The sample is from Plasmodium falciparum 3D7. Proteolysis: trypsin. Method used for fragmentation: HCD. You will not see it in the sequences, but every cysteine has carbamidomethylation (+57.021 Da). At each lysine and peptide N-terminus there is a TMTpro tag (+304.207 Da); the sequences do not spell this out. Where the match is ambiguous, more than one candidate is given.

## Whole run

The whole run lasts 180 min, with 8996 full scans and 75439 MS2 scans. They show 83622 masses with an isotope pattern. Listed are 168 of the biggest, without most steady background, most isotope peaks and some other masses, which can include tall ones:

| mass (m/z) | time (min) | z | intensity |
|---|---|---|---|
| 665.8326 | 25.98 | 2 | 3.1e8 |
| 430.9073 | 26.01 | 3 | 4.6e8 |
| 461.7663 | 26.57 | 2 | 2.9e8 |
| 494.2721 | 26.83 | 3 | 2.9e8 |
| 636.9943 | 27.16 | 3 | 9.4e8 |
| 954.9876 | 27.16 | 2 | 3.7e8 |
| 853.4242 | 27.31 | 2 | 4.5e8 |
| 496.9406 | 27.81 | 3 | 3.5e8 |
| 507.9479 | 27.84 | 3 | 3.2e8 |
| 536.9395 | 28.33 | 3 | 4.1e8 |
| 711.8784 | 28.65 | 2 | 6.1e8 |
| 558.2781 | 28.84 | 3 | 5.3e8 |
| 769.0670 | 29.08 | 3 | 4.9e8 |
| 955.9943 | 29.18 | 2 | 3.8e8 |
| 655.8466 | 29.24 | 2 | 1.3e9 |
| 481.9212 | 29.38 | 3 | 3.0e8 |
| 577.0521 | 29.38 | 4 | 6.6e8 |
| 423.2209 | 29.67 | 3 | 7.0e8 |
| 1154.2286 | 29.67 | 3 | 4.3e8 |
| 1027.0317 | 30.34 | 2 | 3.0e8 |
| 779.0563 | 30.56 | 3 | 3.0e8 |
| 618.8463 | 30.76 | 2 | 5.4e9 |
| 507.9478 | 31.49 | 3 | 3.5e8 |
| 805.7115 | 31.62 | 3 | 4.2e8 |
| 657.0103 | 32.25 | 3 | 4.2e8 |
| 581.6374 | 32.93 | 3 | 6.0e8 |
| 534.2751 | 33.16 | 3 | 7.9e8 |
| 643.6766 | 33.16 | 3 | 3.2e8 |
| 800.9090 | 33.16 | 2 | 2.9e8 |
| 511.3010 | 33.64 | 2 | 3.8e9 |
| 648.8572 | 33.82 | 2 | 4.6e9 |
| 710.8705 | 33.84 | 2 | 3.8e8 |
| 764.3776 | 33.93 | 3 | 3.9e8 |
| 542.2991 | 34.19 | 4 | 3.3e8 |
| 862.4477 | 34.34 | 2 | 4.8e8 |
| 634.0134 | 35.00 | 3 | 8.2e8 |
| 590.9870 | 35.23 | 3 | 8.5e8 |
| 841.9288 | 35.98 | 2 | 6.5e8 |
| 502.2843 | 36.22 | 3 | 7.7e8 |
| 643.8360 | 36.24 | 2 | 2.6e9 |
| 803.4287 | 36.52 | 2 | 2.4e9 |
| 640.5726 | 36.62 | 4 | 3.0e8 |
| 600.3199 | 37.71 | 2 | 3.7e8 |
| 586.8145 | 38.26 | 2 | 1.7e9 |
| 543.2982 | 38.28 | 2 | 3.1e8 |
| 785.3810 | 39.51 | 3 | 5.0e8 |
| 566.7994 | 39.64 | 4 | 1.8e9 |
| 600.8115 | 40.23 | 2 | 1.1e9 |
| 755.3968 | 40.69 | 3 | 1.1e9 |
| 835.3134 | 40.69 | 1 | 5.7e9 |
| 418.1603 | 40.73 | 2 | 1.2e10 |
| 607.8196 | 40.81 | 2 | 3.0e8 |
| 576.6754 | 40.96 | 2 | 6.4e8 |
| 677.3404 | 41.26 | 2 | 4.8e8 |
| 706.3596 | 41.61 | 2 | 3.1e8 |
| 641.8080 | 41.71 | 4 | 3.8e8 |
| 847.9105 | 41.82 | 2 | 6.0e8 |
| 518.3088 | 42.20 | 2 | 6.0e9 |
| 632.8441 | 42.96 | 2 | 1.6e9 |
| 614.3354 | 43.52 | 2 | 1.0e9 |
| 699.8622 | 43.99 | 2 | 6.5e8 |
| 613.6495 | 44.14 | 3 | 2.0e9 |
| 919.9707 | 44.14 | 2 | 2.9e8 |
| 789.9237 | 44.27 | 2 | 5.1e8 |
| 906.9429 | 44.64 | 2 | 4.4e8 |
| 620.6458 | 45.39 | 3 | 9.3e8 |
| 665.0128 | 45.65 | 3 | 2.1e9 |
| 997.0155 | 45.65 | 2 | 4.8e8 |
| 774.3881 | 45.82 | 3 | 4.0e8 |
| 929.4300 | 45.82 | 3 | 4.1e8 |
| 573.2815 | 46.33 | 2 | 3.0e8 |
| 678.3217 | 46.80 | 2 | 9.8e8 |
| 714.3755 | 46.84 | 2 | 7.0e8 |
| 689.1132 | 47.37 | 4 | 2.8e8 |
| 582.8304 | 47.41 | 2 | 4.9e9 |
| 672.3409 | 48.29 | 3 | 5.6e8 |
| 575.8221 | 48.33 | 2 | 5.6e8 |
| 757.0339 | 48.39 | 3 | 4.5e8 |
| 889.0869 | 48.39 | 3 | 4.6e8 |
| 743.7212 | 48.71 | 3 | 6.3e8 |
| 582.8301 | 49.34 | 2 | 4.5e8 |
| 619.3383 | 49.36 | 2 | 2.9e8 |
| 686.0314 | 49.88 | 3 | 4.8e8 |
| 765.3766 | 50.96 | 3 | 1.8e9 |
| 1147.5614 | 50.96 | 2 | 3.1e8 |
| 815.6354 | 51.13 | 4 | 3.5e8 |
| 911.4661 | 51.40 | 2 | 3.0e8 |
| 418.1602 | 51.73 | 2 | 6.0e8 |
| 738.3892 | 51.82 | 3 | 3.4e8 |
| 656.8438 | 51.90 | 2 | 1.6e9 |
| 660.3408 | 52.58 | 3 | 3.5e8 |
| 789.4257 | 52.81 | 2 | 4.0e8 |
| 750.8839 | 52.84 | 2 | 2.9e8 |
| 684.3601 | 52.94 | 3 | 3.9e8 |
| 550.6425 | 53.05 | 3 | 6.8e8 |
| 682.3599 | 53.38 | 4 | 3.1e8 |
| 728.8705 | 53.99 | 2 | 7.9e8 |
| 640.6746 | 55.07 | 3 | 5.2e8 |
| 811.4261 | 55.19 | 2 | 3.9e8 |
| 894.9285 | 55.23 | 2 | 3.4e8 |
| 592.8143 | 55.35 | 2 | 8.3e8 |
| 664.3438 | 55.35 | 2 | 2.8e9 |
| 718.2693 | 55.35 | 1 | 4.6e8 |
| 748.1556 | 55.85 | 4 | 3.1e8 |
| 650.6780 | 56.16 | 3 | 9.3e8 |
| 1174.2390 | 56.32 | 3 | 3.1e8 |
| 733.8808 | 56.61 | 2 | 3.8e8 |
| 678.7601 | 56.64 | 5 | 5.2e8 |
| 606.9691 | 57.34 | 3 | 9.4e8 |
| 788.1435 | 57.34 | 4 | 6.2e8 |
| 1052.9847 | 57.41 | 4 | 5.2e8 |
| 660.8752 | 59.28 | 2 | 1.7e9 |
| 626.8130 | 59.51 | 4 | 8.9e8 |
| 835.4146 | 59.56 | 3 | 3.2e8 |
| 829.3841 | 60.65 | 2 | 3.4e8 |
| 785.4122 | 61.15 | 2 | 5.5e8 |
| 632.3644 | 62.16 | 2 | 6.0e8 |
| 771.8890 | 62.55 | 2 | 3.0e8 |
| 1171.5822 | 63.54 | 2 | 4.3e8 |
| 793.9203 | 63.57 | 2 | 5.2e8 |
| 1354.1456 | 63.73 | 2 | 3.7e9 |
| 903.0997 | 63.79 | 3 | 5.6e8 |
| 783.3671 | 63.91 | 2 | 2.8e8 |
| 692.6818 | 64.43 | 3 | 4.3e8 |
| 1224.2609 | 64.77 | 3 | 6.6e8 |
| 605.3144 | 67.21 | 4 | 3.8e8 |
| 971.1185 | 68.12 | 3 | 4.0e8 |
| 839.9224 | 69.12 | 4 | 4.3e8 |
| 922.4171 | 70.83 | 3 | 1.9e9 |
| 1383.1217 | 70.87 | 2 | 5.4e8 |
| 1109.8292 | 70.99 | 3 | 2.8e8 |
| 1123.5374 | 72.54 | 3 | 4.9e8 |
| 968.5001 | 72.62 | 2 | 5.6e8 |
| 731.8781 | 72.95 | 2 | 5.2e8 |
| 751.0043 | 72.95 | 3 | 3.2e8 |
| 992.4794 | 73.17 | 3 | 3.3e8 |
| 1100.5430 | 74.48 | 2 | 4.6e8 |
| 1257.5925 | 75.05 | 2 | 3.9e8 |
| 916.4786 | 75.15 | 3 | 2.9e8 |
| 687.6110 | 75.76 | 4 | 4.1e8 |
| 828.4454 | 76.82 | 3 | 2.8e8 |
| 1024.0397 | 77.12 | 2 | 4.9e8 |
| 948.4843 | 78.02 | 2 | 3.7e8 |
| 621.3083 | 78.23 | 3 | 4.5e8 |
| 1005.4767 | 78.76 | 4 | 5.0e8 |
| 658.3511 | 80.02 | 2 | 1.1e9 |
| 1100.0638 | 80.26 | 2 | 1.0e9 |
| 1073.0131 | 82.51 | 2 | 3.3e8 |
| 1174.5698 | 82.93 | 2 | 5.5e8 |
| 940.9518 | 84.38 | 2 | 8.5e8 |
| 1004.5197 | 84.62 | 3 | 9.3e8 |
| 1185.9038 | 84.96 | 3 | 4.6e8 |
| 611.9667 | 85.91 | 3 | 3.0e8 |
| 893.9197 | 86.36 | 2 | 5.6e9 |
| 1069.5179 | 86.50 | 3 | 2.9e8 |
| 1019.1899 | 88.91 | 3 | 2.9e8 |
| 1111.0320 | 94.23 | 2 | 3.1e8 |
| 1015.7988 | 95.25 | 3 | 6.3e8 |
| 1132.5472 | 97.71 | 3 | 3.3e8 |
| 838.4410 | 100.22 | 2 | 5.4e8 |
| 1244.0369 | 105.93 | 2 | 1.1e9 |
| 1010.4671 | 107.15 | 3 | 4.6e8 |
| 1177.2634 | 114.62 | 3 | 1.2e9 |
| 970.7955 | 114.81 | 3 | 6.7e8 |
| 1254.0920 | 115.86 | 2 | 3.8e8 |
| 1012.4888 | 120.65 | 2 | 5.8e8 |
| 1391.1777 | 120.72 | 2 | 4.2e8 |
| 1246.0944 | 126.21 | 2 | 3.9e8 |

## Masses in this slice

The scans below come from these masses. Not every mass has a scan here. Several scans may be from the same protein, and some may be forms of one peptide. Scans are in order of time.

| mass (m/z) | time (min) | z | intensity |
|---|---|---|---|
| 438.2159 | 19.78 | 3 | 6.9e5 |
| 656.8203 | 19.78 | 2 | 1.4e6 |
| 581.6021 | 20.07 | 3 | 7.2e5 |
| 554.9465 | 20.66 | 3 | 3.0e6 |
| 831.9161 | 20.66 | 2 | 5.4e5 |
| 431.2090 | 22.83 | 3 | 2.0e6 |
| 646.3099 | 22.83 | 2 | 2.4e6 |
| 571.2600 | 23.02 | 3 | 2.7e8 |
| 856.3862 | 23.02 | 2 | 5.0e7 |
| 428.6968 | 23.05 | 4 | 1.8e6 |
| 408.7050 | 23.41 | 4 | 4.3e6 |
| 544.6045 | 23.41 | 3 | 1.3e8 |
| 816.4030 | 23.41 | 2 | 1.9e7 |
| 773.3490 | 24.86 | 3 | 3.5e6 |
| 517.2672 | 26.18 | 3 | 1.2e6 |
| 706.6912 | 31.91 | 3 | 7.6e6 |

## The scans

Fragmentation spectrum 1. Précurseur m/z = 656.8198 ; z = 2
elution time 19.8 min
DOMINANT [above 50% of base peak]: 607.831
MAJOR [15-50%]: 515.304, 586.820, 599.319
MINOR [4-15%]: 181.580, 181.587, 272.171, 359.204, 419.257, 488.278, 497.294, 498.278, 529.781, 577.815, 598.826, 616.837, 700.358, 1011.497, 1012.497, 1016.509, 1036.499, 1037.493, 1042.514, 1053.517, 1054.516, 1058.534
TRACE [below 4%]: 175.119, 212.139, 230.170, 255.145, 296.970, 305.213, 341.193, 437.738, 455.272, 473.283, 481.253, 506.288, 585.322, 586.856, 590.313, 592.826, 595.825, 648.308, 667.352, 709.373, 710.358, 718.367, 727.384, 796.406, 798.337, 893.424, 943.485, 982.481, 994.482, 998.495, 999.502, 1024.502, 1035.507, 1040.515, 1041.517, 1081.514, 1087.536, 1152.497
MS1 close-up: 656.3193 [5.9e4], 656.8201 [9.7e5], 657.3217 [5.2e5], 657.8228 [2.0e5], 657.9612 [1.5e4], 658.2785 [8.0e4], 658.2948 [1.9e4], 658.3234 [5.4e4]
Peptide call: NS(+79.97)PDRSPR - 99%
From: Transformer-2 protein homolog beta, putative (PF3D7_1002400.1, Q8IK12)
Labelled peaks:
175.119 y1
272.171 y2
359.204 y3
515.304 y4
727.384 y6
419.257 b1
798.337 b4
255.145 y2-NH3
341.193 y3-H2O
497.294 y4-H2O
498.278 y4-NH3
709.373 y6-H2O
710.358 y6-NH3
796.406 y7-H3PO4
488.278 b2-H3PO4
700.358 b4-H3PO4
943.485 b6-H3PO4
607.831 p-H3PO4 2+
648.308 p-NH3 2+
305.213 whole tag

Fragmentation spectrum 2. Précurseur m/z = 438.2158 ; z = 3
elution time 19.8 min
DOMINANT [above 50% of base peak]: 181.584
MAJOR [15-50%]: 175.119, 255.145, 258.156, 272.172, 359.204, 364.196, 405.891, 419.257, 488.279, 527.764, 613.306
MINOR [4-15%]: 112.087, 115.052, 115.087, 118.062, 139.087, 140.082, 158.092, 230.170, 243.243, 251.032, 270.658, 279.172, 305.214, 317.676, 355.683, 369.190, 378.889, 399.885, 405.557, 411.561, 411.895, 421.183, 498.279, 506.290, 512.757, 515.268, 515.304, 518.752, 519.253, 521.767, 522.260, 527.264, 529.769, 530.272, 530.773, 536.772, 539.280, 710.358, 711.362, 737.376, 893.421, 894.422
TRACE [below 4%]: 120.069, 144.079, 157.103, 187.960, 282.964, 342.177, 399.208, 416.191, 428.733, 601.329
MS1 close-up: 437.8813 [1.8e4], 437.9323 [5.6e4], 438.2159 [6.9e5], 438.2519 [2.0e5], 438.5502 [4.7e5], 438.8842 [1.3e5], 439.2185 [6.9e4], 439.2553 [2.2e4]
Same neutral mass as scan 1, at another charge and at about the same time. Shared peaks include scan 1's b1, y1, y2, y3 and y4.
Peptide call: NS(+79.97)PDRSPR - 99%
From: Transformer-2 protein homolog beta, putative (PF3D7_1002400.1, Q8IK12)
Labelled peaks:
175.119 y1
272.172 y2
359.204 y3
515.304 y4
258.156 y4 2+
364.196 y6 2+
419.257 b1
158.092 y1-NH3
255.145 y2-NH3
342.177 y3-NH3
498.279 y4-NH3
613.306 y5-NH3
710.358 y6-NH3
355.683 y6-NH3 2+
488.279 b2-H3PO4
428.733 b5-H3PO4 2+
405.557 p-H3PO4 3+
369.190 internal PDR
112.087 Imm-R-NH3
305.214 whole tag

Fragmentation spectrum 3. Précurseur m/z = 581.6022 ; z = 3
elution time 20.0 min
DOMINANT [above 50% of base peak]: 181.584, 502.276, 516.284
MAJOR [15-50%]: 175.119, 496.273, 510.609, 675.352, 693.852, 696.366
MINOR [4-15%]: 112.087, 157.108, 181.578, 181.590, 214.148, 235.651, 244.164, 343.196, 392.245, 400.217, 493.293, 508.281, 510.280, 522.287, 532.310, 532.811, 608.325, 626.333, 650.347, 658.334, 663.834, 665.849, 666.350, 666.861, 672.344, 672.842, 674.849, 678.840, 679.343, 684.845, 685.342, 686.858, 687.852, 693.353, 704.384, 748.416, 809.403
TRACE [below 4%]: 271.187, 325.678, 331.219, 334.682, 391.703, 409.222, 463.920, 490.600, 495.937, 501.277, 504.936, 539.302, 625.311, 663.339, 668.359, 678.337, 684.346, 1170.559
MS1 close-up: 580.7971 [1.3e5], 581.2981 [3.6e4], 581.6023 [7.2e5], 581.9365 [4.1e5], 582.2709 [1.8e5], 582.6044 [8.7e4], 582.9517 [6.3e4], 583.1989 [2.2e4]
Peptide call: STS(+79.97)VSNS(+79.97)ERRR - 60%; alternatively STSVS(+79.97)NS(+79.97)ERRR - 25%
Same sequence; the site is what is uncertain.
From: Transformer-2 protein homolog beta, putative (PF3D7_1002400.1, Q8IK12)
Labelled peaks (top candidate):
175.119 y1
331.219 y2
244.164 y3 2+
392.245 b1
493.293 b2
157.108 y1-H2O
235.651 y3-NH3 2+
343.196 y5-H3PO4 2+
400.217 y6-H3PO4 2+
748.416 b5-H3PO4
112.087 Imm-R-NH3

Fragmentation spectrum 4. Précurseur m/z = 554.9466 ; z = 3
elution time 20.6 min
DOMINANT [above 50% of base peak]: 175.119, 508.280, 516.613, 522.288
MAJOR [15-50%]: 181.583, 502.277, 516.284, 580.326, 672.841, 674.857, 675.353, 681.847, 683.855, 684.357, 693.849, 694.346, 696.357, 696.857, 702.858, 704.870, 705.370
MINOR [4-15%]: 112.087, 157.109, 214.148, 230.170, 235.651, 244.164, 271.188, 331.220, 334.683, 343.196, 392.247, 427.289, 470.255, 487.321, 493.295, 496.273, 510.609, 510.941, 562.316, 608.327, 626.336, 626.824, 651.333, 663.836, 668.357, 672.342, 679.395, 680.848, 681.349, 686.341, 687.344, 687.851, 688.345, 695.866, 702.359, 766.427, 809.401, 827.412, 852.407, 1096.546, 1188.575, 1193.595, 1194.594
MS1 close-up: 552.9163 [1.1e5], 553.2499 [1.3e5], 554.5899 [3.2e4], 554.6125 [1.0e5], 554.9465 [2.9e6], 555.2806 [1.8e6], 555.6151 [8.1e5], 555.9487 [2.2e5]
Peptide call: STSVSNS(+79.97)ERRR - 98%
From: Transformer-2 protein homolog beta, putative (PF3D7_1002400.1, Q8IK12)
Labelled peaks:
175.119 y1
331.220 y2
487.321 y3
244.164 y3 2+
392.247 b1
493.295 b2
580.326 b3
679.395 b4
766.427 b5
157.109 y1-H2O
235.651 y3-NH3 2+
343.196 y5-H3PO4 2+
562.316 b3-H2O
695.866 b10-H3PO4 2+
522.288 p-H3PO4 3+
112.087 Imm-R-NH3

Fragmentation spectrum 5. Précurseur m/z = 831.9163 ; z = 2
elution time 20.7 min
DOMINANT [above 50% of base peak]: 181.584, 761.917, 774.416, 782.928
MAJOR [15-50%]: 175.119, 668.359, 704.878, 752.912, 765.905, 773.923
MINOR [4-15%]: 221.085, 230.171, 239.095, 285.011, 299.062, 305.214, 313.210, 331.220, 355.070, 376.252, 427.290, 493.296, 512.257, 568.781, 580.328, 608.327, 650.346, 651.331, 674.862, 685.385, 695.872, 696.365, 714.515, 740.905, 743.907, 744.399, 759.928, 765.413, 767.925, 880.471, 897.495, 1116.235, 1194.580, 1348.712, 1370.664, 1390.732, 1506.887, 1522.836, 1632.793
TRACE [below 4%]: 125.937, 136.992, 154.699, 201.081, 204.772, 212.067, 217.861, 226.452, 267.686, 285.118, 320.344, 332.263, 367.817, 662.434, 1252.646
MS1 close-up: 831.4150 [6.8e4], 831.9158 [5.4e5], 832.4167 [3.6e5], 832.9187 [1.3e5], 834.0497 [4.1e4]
The same neutral mass as scan 4, in a different charge state and at about the same time. The peaks in common include scan 4's b2, b3, y1 and y2.
Peptide call: STSVSNS(+79.97)ERRR - 95%
From: Transformer-2 protein homolog beta, putative (PF3D7_1002400.1, Q8IK12)
Labelled peaks:
175.119 y1
331.220 y2
493.296 b2
580.328 b3
880.471 b6
313.210 y2-H2O
685.385 y5-H3PO4
1390.732 b10-H3PO4
695.872 b10-H3PO4 2+
782.928 p-H3PO4 2+
305.214 whole tag

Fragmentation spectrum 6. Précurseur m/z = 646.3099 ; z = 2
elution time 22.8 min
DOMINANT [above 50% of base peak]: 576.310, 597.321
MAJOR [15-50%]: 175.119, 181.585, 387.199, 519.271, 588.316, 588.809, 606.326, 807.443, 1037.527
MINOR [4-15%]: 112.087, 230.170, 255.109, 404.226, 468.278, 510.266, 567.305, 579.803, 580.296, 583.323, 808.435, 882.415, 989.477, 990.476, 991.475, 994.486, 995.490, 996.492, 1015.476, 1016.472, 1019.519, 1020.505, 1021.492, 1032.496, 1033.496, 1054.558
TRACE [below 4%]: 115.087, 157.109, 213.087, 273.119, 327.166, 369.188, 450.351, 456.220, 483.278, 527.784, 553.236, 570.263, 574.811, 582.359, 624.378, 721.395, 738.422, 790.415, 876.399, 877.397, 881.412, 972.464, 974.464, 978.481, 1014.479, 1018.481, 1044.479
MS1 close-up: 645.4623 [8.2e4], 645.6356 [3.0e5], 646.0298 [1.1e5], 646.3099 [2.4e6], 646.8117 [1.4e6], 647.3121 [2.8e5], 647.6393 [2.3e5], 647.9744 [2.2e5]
Peptide call: YRNS(+79.97)PDR - 98%
From: Transformer-2 protein homolog beta, putative (PF3D7_1002400.1, Q8IK12)
Labelled peaks:
175.119 y1
387.199 y3
468.278 b1
624.378 b2
738.422 b3
157.109 y1-H2O
273.119 y2-NH3
369.188 y3-H2O
456.220 y4-H3PO4
570.263 y5-H3PO4
721.395 b3-NH3
807.443 b4-H3PO4
404.226 b4-H3PO4 2+
1019.519 b6-H3PO4
510.266 b6-H3PO4 2+
597.321 p-H3PO4 2+
112.087 Imm-R-NH3

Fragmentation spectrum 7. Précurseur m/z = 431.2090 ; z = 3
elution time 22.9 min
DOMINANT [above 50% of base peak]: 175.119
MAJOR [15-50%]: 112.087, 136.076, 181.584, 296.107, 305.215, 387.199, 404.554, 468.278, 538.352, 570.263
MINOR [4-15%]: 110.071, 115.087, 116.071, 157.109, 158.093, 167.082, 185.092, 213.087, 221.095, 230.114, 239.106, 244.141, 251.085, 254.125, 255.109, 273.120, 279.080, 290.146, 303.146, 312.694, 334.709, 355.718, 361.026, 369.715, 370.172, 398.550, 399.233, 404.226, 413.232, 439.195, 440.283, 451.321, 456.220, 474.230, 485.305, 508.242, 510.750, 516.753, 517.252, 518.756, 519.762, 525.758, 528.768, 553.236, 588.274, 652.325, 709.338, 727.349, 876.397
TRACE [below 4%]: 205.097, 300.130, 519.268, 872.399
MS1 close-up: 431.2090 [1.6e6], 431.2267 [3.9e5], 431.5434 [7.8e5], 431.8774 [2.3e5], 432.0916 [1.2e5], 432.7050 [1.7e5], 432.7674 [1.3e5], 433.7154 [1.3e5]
The same neutral mass as scan 6, at another charge and at about the same time. Shared peaks include that scan's b1, y1 and y3.
Peptide call: YRNS(+79.97)PDR - 99%
From: Transformer-2 protein homolog beta, putative (PF3D7_1002400.1, Q8IK12)
Labelled peaks:
175.119 y1
290.146 y2
387.199 y3
468.278 b1
312.694 b2 2+
369.715 b3 2+
157.109 y1-H2O
158.093 y1-NH3
273.120 y2-NH3
370.172 y3-NH3
456.220 y4-H3PO4
570.263 y5-H3PO4
404.226 b4-H3PO4 2+
440.283 a1
398.550 p-H3PO4 3+
185.092 internal PD-CO
213.087 internal PD
112.087 Imm-R-NH3
136.076 Imm-Y
305.215 whole tag

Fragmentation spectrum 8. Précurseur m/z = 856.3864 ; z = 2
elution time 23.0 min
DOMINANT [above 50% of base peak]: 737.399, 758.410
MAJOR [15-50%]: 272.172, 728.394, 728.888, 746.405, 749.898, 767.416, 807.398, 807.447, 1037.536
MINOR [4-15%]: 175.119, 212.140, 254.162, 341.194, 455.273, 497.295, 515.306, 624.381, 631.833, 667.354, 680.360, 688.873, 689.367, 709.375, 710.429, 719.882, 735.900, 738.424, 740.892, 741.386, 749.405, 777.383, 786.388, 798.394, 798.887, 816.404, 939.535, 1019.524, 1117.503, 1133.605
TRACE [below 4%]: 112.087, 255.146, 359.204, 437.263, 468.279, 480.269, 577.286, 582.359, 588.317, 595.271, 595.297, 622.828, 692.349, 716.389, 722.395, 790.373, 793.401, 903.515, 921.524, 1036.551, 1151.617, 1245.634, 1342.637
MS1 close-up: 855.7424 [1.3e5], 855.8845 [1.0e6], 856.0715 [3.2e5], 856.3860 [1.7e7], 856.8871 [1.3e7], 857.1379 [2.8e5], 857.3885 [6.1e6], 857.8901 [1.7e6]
Against scan 6, this peptide measures about 420.15 Da heavier. Shared peaks include scan 6's b1, b2, b3 and y1.
Peptide call: YRNS(+79.97)PDRS(+79.97)PR - 99%
From: Transformer-2 protein homolog beta, putative (PF3D7_1002400.1, Q8IK12)
Labelled peaks:
175.119 y1
272.172 y2
595.271 y4
468.279 b1
624.381 b2
738.424 b3
1117.503 b6
254.162 y2-H2O
255.146 y2-NH3
341.194 y3-H3PO4
497.295 y4-H3PO4
709.375 y6-H3PO4
807.447 b4-H3PO4
1019.524 b6-H3PO4
588.317 b7-H3PO4 2+
1342.637 b8-H3PO4
710.429 a3
807.398 p-H3PO4 2+
112.087 Imm-R-NH3

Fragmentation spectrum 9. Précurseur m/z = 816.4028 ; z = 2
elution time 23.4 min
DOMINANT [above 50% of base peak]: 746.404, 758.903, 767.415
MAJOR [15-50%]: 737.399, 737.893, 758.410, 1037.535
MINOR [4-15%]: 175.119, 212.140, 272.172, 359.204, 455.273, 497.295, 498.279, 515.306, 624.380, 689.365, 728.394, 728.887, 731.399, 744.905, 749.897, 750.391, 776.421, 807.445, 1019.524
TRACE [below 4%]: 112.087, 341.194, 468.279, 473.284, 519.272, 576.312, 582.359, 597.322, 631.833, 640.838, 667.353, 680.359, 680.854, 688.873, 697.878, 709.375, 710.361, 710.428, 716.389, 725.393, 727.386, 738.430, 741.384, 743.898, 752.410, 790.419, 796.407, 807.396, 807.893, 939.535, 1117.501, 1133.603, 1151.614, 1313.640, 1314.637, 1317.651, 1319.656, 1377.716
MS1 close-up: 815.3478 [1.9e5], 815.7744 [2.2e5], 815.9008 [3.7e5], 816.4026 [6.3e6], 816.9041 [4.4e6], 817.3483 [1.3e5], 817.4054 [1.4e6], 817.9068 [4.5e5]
Relative to scan 8, this peptide measures about 79.97 Da lighter. Recurring here: scan 8's b1, b2, b3, b6, y1 and y2. Moved by the same mass: scan 8's y4 to 515.306.
Peptide call: YRNS(+79.97)PDRSPR - 99%
From: Transformer-2 protein homolog beta, putative (PF3D7_1002400.1, Q8IK12)
Labelled peaks:
175.119 y1
272.172 y2
359.204 y3
515.306 y4
727.386 y6
468.279 b1
624.380 b2
738.430 b3
1117.501 b6
341.194 y3-H2O
497.295 y4-H2O
498.279 y4-NH3
709.375 y6-H2O
710.361 y6-NH3
796.407 y7-H3PO4
807.445 b4-H3PO4
1019.524 b6-H3PO4
631.833 b8-H3PO4 2+
680.359 b9-H3PO4 2+
710.428 a3
767.415 p-H3PO4 2+
807.396 p-H2O 2+
807.893 p-NH3 2+
112.087 Imm-R-NH3

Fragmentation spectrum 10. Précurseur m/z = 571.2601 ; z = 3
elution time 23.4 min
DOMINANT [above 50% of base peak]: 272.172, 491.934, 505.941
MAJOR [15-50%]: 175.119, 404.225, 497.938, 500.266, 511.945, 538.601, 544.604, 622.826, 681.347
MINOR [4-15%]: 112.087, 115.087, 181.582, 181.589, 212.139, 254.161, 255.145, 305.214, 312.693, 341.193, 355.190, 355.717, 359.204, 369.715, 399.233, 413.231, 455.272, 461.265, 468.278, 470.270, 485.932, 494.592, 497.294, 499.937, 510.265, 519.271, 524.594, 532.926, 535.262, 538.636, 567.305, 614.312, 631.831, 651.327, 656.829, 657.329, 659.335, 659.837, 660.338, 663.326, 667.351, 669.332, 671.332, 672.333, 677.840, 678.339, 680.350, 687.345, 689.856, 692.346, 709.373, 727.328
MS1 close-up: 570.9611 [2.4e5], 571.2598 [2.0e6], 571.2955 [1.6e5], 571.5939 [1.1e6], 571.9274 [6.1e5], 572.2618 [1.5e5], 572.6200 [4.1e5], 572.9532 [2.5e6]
Same neutral mass as scan 8, in a different charge state and at about the same time. The peaks in common include that scan's b1, y1 and y2.
Peptide call: YRNS(+79.97)PDRS(+79.97)PR - 99%
From: Transformer-2 protein homolog beta, putative (PF3D7_1002400.1, Q8IK12)
Labelled peaks:
175.119 y1
272.172 y2
468.278 b1
312.693 b2 2+
369.715 b3 2+
254.161 y2-H2O
255.145 y2-NH3
341.193 y3-H3PO4
497.294 y4-H3PO4
709.373 y6-H3PO4
355.190 y6-H3PO4 2+
404.225 b4-H3PO4 2+
510.265 b6-H3PO4 2+
538.601 p-H3PO4 3+
112.087 Imm-R-NH3
305.214 whole tag

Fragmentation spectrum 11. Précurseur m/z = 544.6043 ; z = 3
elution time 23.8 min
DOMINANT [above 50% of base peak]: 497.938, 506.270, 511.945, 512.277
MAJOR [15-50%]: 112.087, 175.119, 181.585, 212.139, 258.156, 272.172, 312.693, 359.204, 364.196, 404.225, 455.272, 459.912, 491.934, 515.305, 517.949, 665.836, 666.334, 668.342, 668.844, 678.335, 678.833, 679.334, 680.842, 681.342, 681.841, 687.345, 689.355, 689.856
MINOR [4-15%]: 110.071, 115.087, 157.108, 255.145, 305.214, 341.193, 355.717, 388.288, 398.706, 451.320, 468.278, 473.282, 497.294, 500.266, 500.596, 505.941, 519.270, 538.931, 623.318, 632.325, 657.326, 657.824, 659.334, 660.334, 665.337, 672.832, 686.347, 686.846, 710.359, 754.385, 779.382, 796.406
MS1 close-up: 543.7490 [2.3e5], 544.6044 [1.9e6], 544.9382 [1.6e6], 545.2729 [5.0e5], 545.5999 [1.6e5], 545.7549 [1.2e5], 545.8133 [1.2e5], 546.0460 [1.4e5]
Same neutral mass as scan 9, in a different charge state and at about the same time. Recurring here: that scan's b1, y1, y2, y3 and y4.
Peptide call: YRNS(+79.97)PDRSPR - 99%
From: Transformer-2 protein homolog beta, putative (PF3D7_1002400.1, Q8IK12)
Labelled peaks:
175.119 y1
272.172 y2
359.204 y3
515.305 y4
258.156 y4 2+
364.196 y6 2+
468.278 b1
312.693 b2 2+
157.108 y1-H2O
255.145 y2-NH3
341.193 y3-H2O
497.294 y4-H2O
710.359 y6-NH3
796.406 y7-H3PO4
398.706 y7-H3PO4 2+
404.225 b4-H3PO4 2+
511.945 p-H3PO4 3+
538.931 p-NH3 3+
112.087 Imm-R-NH3
305.214 whole tag
512.277 p-H3PO4 3+ 13C

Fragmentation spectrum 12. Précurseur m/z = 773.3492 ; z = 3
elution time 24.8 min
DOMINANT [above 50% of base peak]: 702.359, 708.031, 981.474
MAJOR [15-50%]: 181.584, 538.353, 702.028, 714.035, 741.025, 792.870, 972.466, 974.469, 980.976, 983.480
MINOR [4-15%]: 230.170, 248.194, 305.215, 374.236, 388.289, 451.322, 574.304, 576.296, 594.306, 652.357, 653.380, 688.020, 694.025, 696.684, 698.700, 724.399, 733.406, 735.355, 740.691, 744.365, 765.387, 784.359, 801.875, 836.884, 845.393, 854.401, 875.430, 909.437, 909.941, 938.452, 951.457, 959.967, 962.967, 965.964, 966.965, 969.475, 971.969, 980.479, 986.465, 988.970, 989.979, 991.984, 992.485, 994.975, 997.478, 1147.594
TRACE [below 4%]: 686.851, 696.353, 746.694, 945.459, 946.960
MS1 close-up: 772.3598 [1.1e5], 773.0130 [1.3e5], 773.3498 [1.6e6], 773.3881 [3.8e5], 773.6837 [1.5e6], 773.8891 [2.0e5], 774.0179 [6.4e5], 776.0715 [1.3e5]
Peptide call: S(+79.97)SDNERGPS(+79.97)RDDSK - 60%; alternatively SS(+79.97)DNERGPS(+79.97)RDDSK - 25%
Same sequence; the site is what is uncertain.
From: Transformer-2 protein homolog beta, putative (PF3D7_1002400.1, Q8IK12)
Labelled peaks (top candidate):
451.322 y1
538.353 y2
653.380 y3
1147.594 y8-H3PO4
574.304 y8-H3PO4 2+
652.357 y9-H3PO4 2+
576.296 b3-H3PO4
784.359 b11-H3PO4 2+
740.691 p-H3PO4 3+
305.215 whole tag
741.025 p-H3PO4 3+ 13C

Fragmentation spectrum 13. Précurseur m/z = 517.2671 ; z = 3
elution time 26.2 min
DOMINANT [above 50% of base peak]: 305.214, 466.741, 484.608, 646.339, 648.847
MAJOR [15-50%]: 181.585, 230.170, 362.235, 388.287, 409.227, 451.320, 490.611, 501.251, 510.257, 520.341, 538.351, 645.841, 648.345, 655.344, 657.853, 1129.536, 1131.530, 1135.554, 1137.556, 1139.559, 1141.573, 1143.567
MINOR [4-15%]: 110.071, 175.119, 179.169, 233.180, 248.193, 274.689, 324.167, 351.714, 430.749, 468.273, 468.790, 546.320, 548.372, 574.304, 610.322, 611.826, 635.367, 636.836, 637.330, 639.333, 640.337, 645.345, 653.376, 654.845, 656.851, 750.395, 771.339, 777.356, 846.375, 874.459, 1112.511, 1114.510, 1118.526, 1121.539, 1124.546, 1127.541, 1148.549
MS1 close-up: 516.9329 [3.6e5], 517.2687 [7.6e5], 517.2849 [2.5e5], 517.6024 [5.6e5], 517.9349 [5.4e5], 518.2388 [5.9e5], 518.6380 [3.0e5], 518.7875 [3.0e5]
Peptide call: GPSRDDS(+79.97)K - 99%
From: Transformer-2 protein homolog beta, putative (PF3D7_1002400.1, Q8IK12)
Labelled peaks:
451.320 y1
362.235 b1
546.320 b3
351.714 b4 2+
409.227 b5 2+
466.741 b6 2+
520.341 y2-H3PO4
635.367 y3-H3PO4
750.395 y4-H3PO4
501.251 b7-H3PO4 2+
484.608 p-H3PO4 3+
305.214 whole tag

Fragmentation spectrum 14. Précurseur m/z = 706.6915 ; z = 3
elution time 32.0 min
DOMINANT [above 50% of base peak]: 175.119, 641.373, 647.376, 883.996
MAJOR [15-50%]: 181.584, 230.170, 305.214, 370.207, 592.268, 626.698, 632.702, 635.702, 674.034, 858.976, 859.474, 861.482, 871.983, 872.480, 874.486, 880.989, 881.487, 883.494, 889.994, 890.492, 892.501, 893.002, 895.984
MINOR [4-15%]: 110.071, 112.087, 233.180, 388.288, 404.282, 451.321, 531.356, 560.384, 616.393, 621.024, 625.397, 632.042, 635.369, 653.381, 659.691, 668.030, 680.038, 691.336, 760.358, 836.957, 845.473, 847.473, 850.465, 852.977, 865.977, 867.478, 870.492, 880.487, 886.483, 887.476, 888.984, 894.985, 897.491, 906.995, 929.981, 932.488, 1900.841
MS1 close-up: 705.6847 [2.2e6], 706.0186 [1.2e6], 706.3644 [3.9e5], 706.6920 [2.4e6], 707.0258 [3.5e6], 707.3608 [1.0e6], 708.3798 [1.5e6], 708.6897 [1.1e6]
Peptide call: VRKS(+79.97)TS(+79.97)VSNSER - 80%
From: Transformer-2 protein homolog beta, putative (PF3D7_1002400.1, Q8IK12), if the peptide is right
Labelled peaks:
175.119 y1
592.268 y5
691.336 y6
404.282 b1
560.384 b2
760.358 y7-H3PO4
531.356 b4-H3PO4 2+
674.034 p-H3PO4 3+
112.087 Imm-R-NH3
305.214 whole tag

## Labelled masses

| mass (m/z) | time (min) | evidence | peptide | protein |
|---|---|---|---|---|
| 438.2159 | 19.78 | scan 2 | NS(+79.97)PDRSPR | Transformer-2 protein homolog beta, putative (Q8IK12) |
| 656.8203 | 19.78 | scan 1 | NS(+79.97)PDRSPR | Transformer-2 protein homolog beta, putative (Q8IK12) |
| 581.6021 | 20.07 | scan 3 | STS(+79.97)VSNS(+79.97)ERRR (site uncertain) | Transformer-2 protein homolog beta, putative (Q8IK12) |
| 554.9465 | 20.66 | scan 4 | STSVSNS(+79.97)ERRR | Transformer-2 protein homolog beta, putative (Q8IK12) |
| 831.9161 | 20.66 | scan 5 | STSVSNS(+79.97)ERRR | Transformer-2 protein homolog beta, putative (Q8IK12) |
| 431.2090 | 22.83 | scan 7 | YRNS(+79.97)PDR | Transformer-2 protein homolog beta, putative (Q8IK12) |
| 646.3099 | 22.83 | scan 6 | YRNS(+79.97)PDR | Transformer-2 protein homolog beta, putative (Q8IK12) |
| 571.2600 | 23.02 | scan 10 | YRNS(+79.97)PDRS(+79.97)PR | Transformer-2 protein homolog beta, putative (Q8IK12) |
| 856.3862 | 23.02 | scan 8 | YRNS(+79.97)PDRS(+79.97)PR | Transformer-2 protein homolog beta, putative (Q8IK12) |
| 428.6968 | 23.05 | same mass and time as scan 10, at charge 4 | YRNS(+79.97)PDRS(+79.97)PR | Transformer-2 protein homolog beta, putative (Q8IK12) |
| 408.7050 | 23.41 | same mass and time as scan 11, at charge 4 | YRNS(+79.97)PDRSPR | Transformer-2 protein homolog beta, putative (Q8IK12) |
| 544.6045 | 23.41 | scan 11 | YRNS(+79.97)PDRSPR | Transformer-2 protein homolog beta, putative (Q8IK12) |
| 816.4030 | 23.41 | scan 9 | YRNS(+79.97)PDRSPR | Transformer-2 protein homolog beta, putative (Q8IK12) |
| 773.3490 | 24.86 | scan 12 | S(+79.97)SDNERGPS(+79.97)RDDSK (site uncertain) | Transformer-2 protein homolog beta, putative (Q8IK12) |
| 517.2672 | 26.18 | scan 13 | GPSRDDS(+79.97)K | Transformer-2 protein homolog beta, putative (Q8IK12) |
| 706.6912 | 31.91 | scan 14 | VRKS(+79.97)TS(+79.97)VSNSER (uncertain) | Transformer-2 protein homolog beta, putative (Q8IK12), if the peptide is right |

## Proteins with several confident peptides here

- Scans 1, 2, 3, 4, 5, 6, 7, 8, 9, 10, 11, 12 and 13: 6 peptides of Transformer-2 protein homolog beta, putative (PF3D7_1002400.1, Q8IK12). These scans cover residues 200-213 and 224-244 of its 248 residues. Scan 14 may belong here too.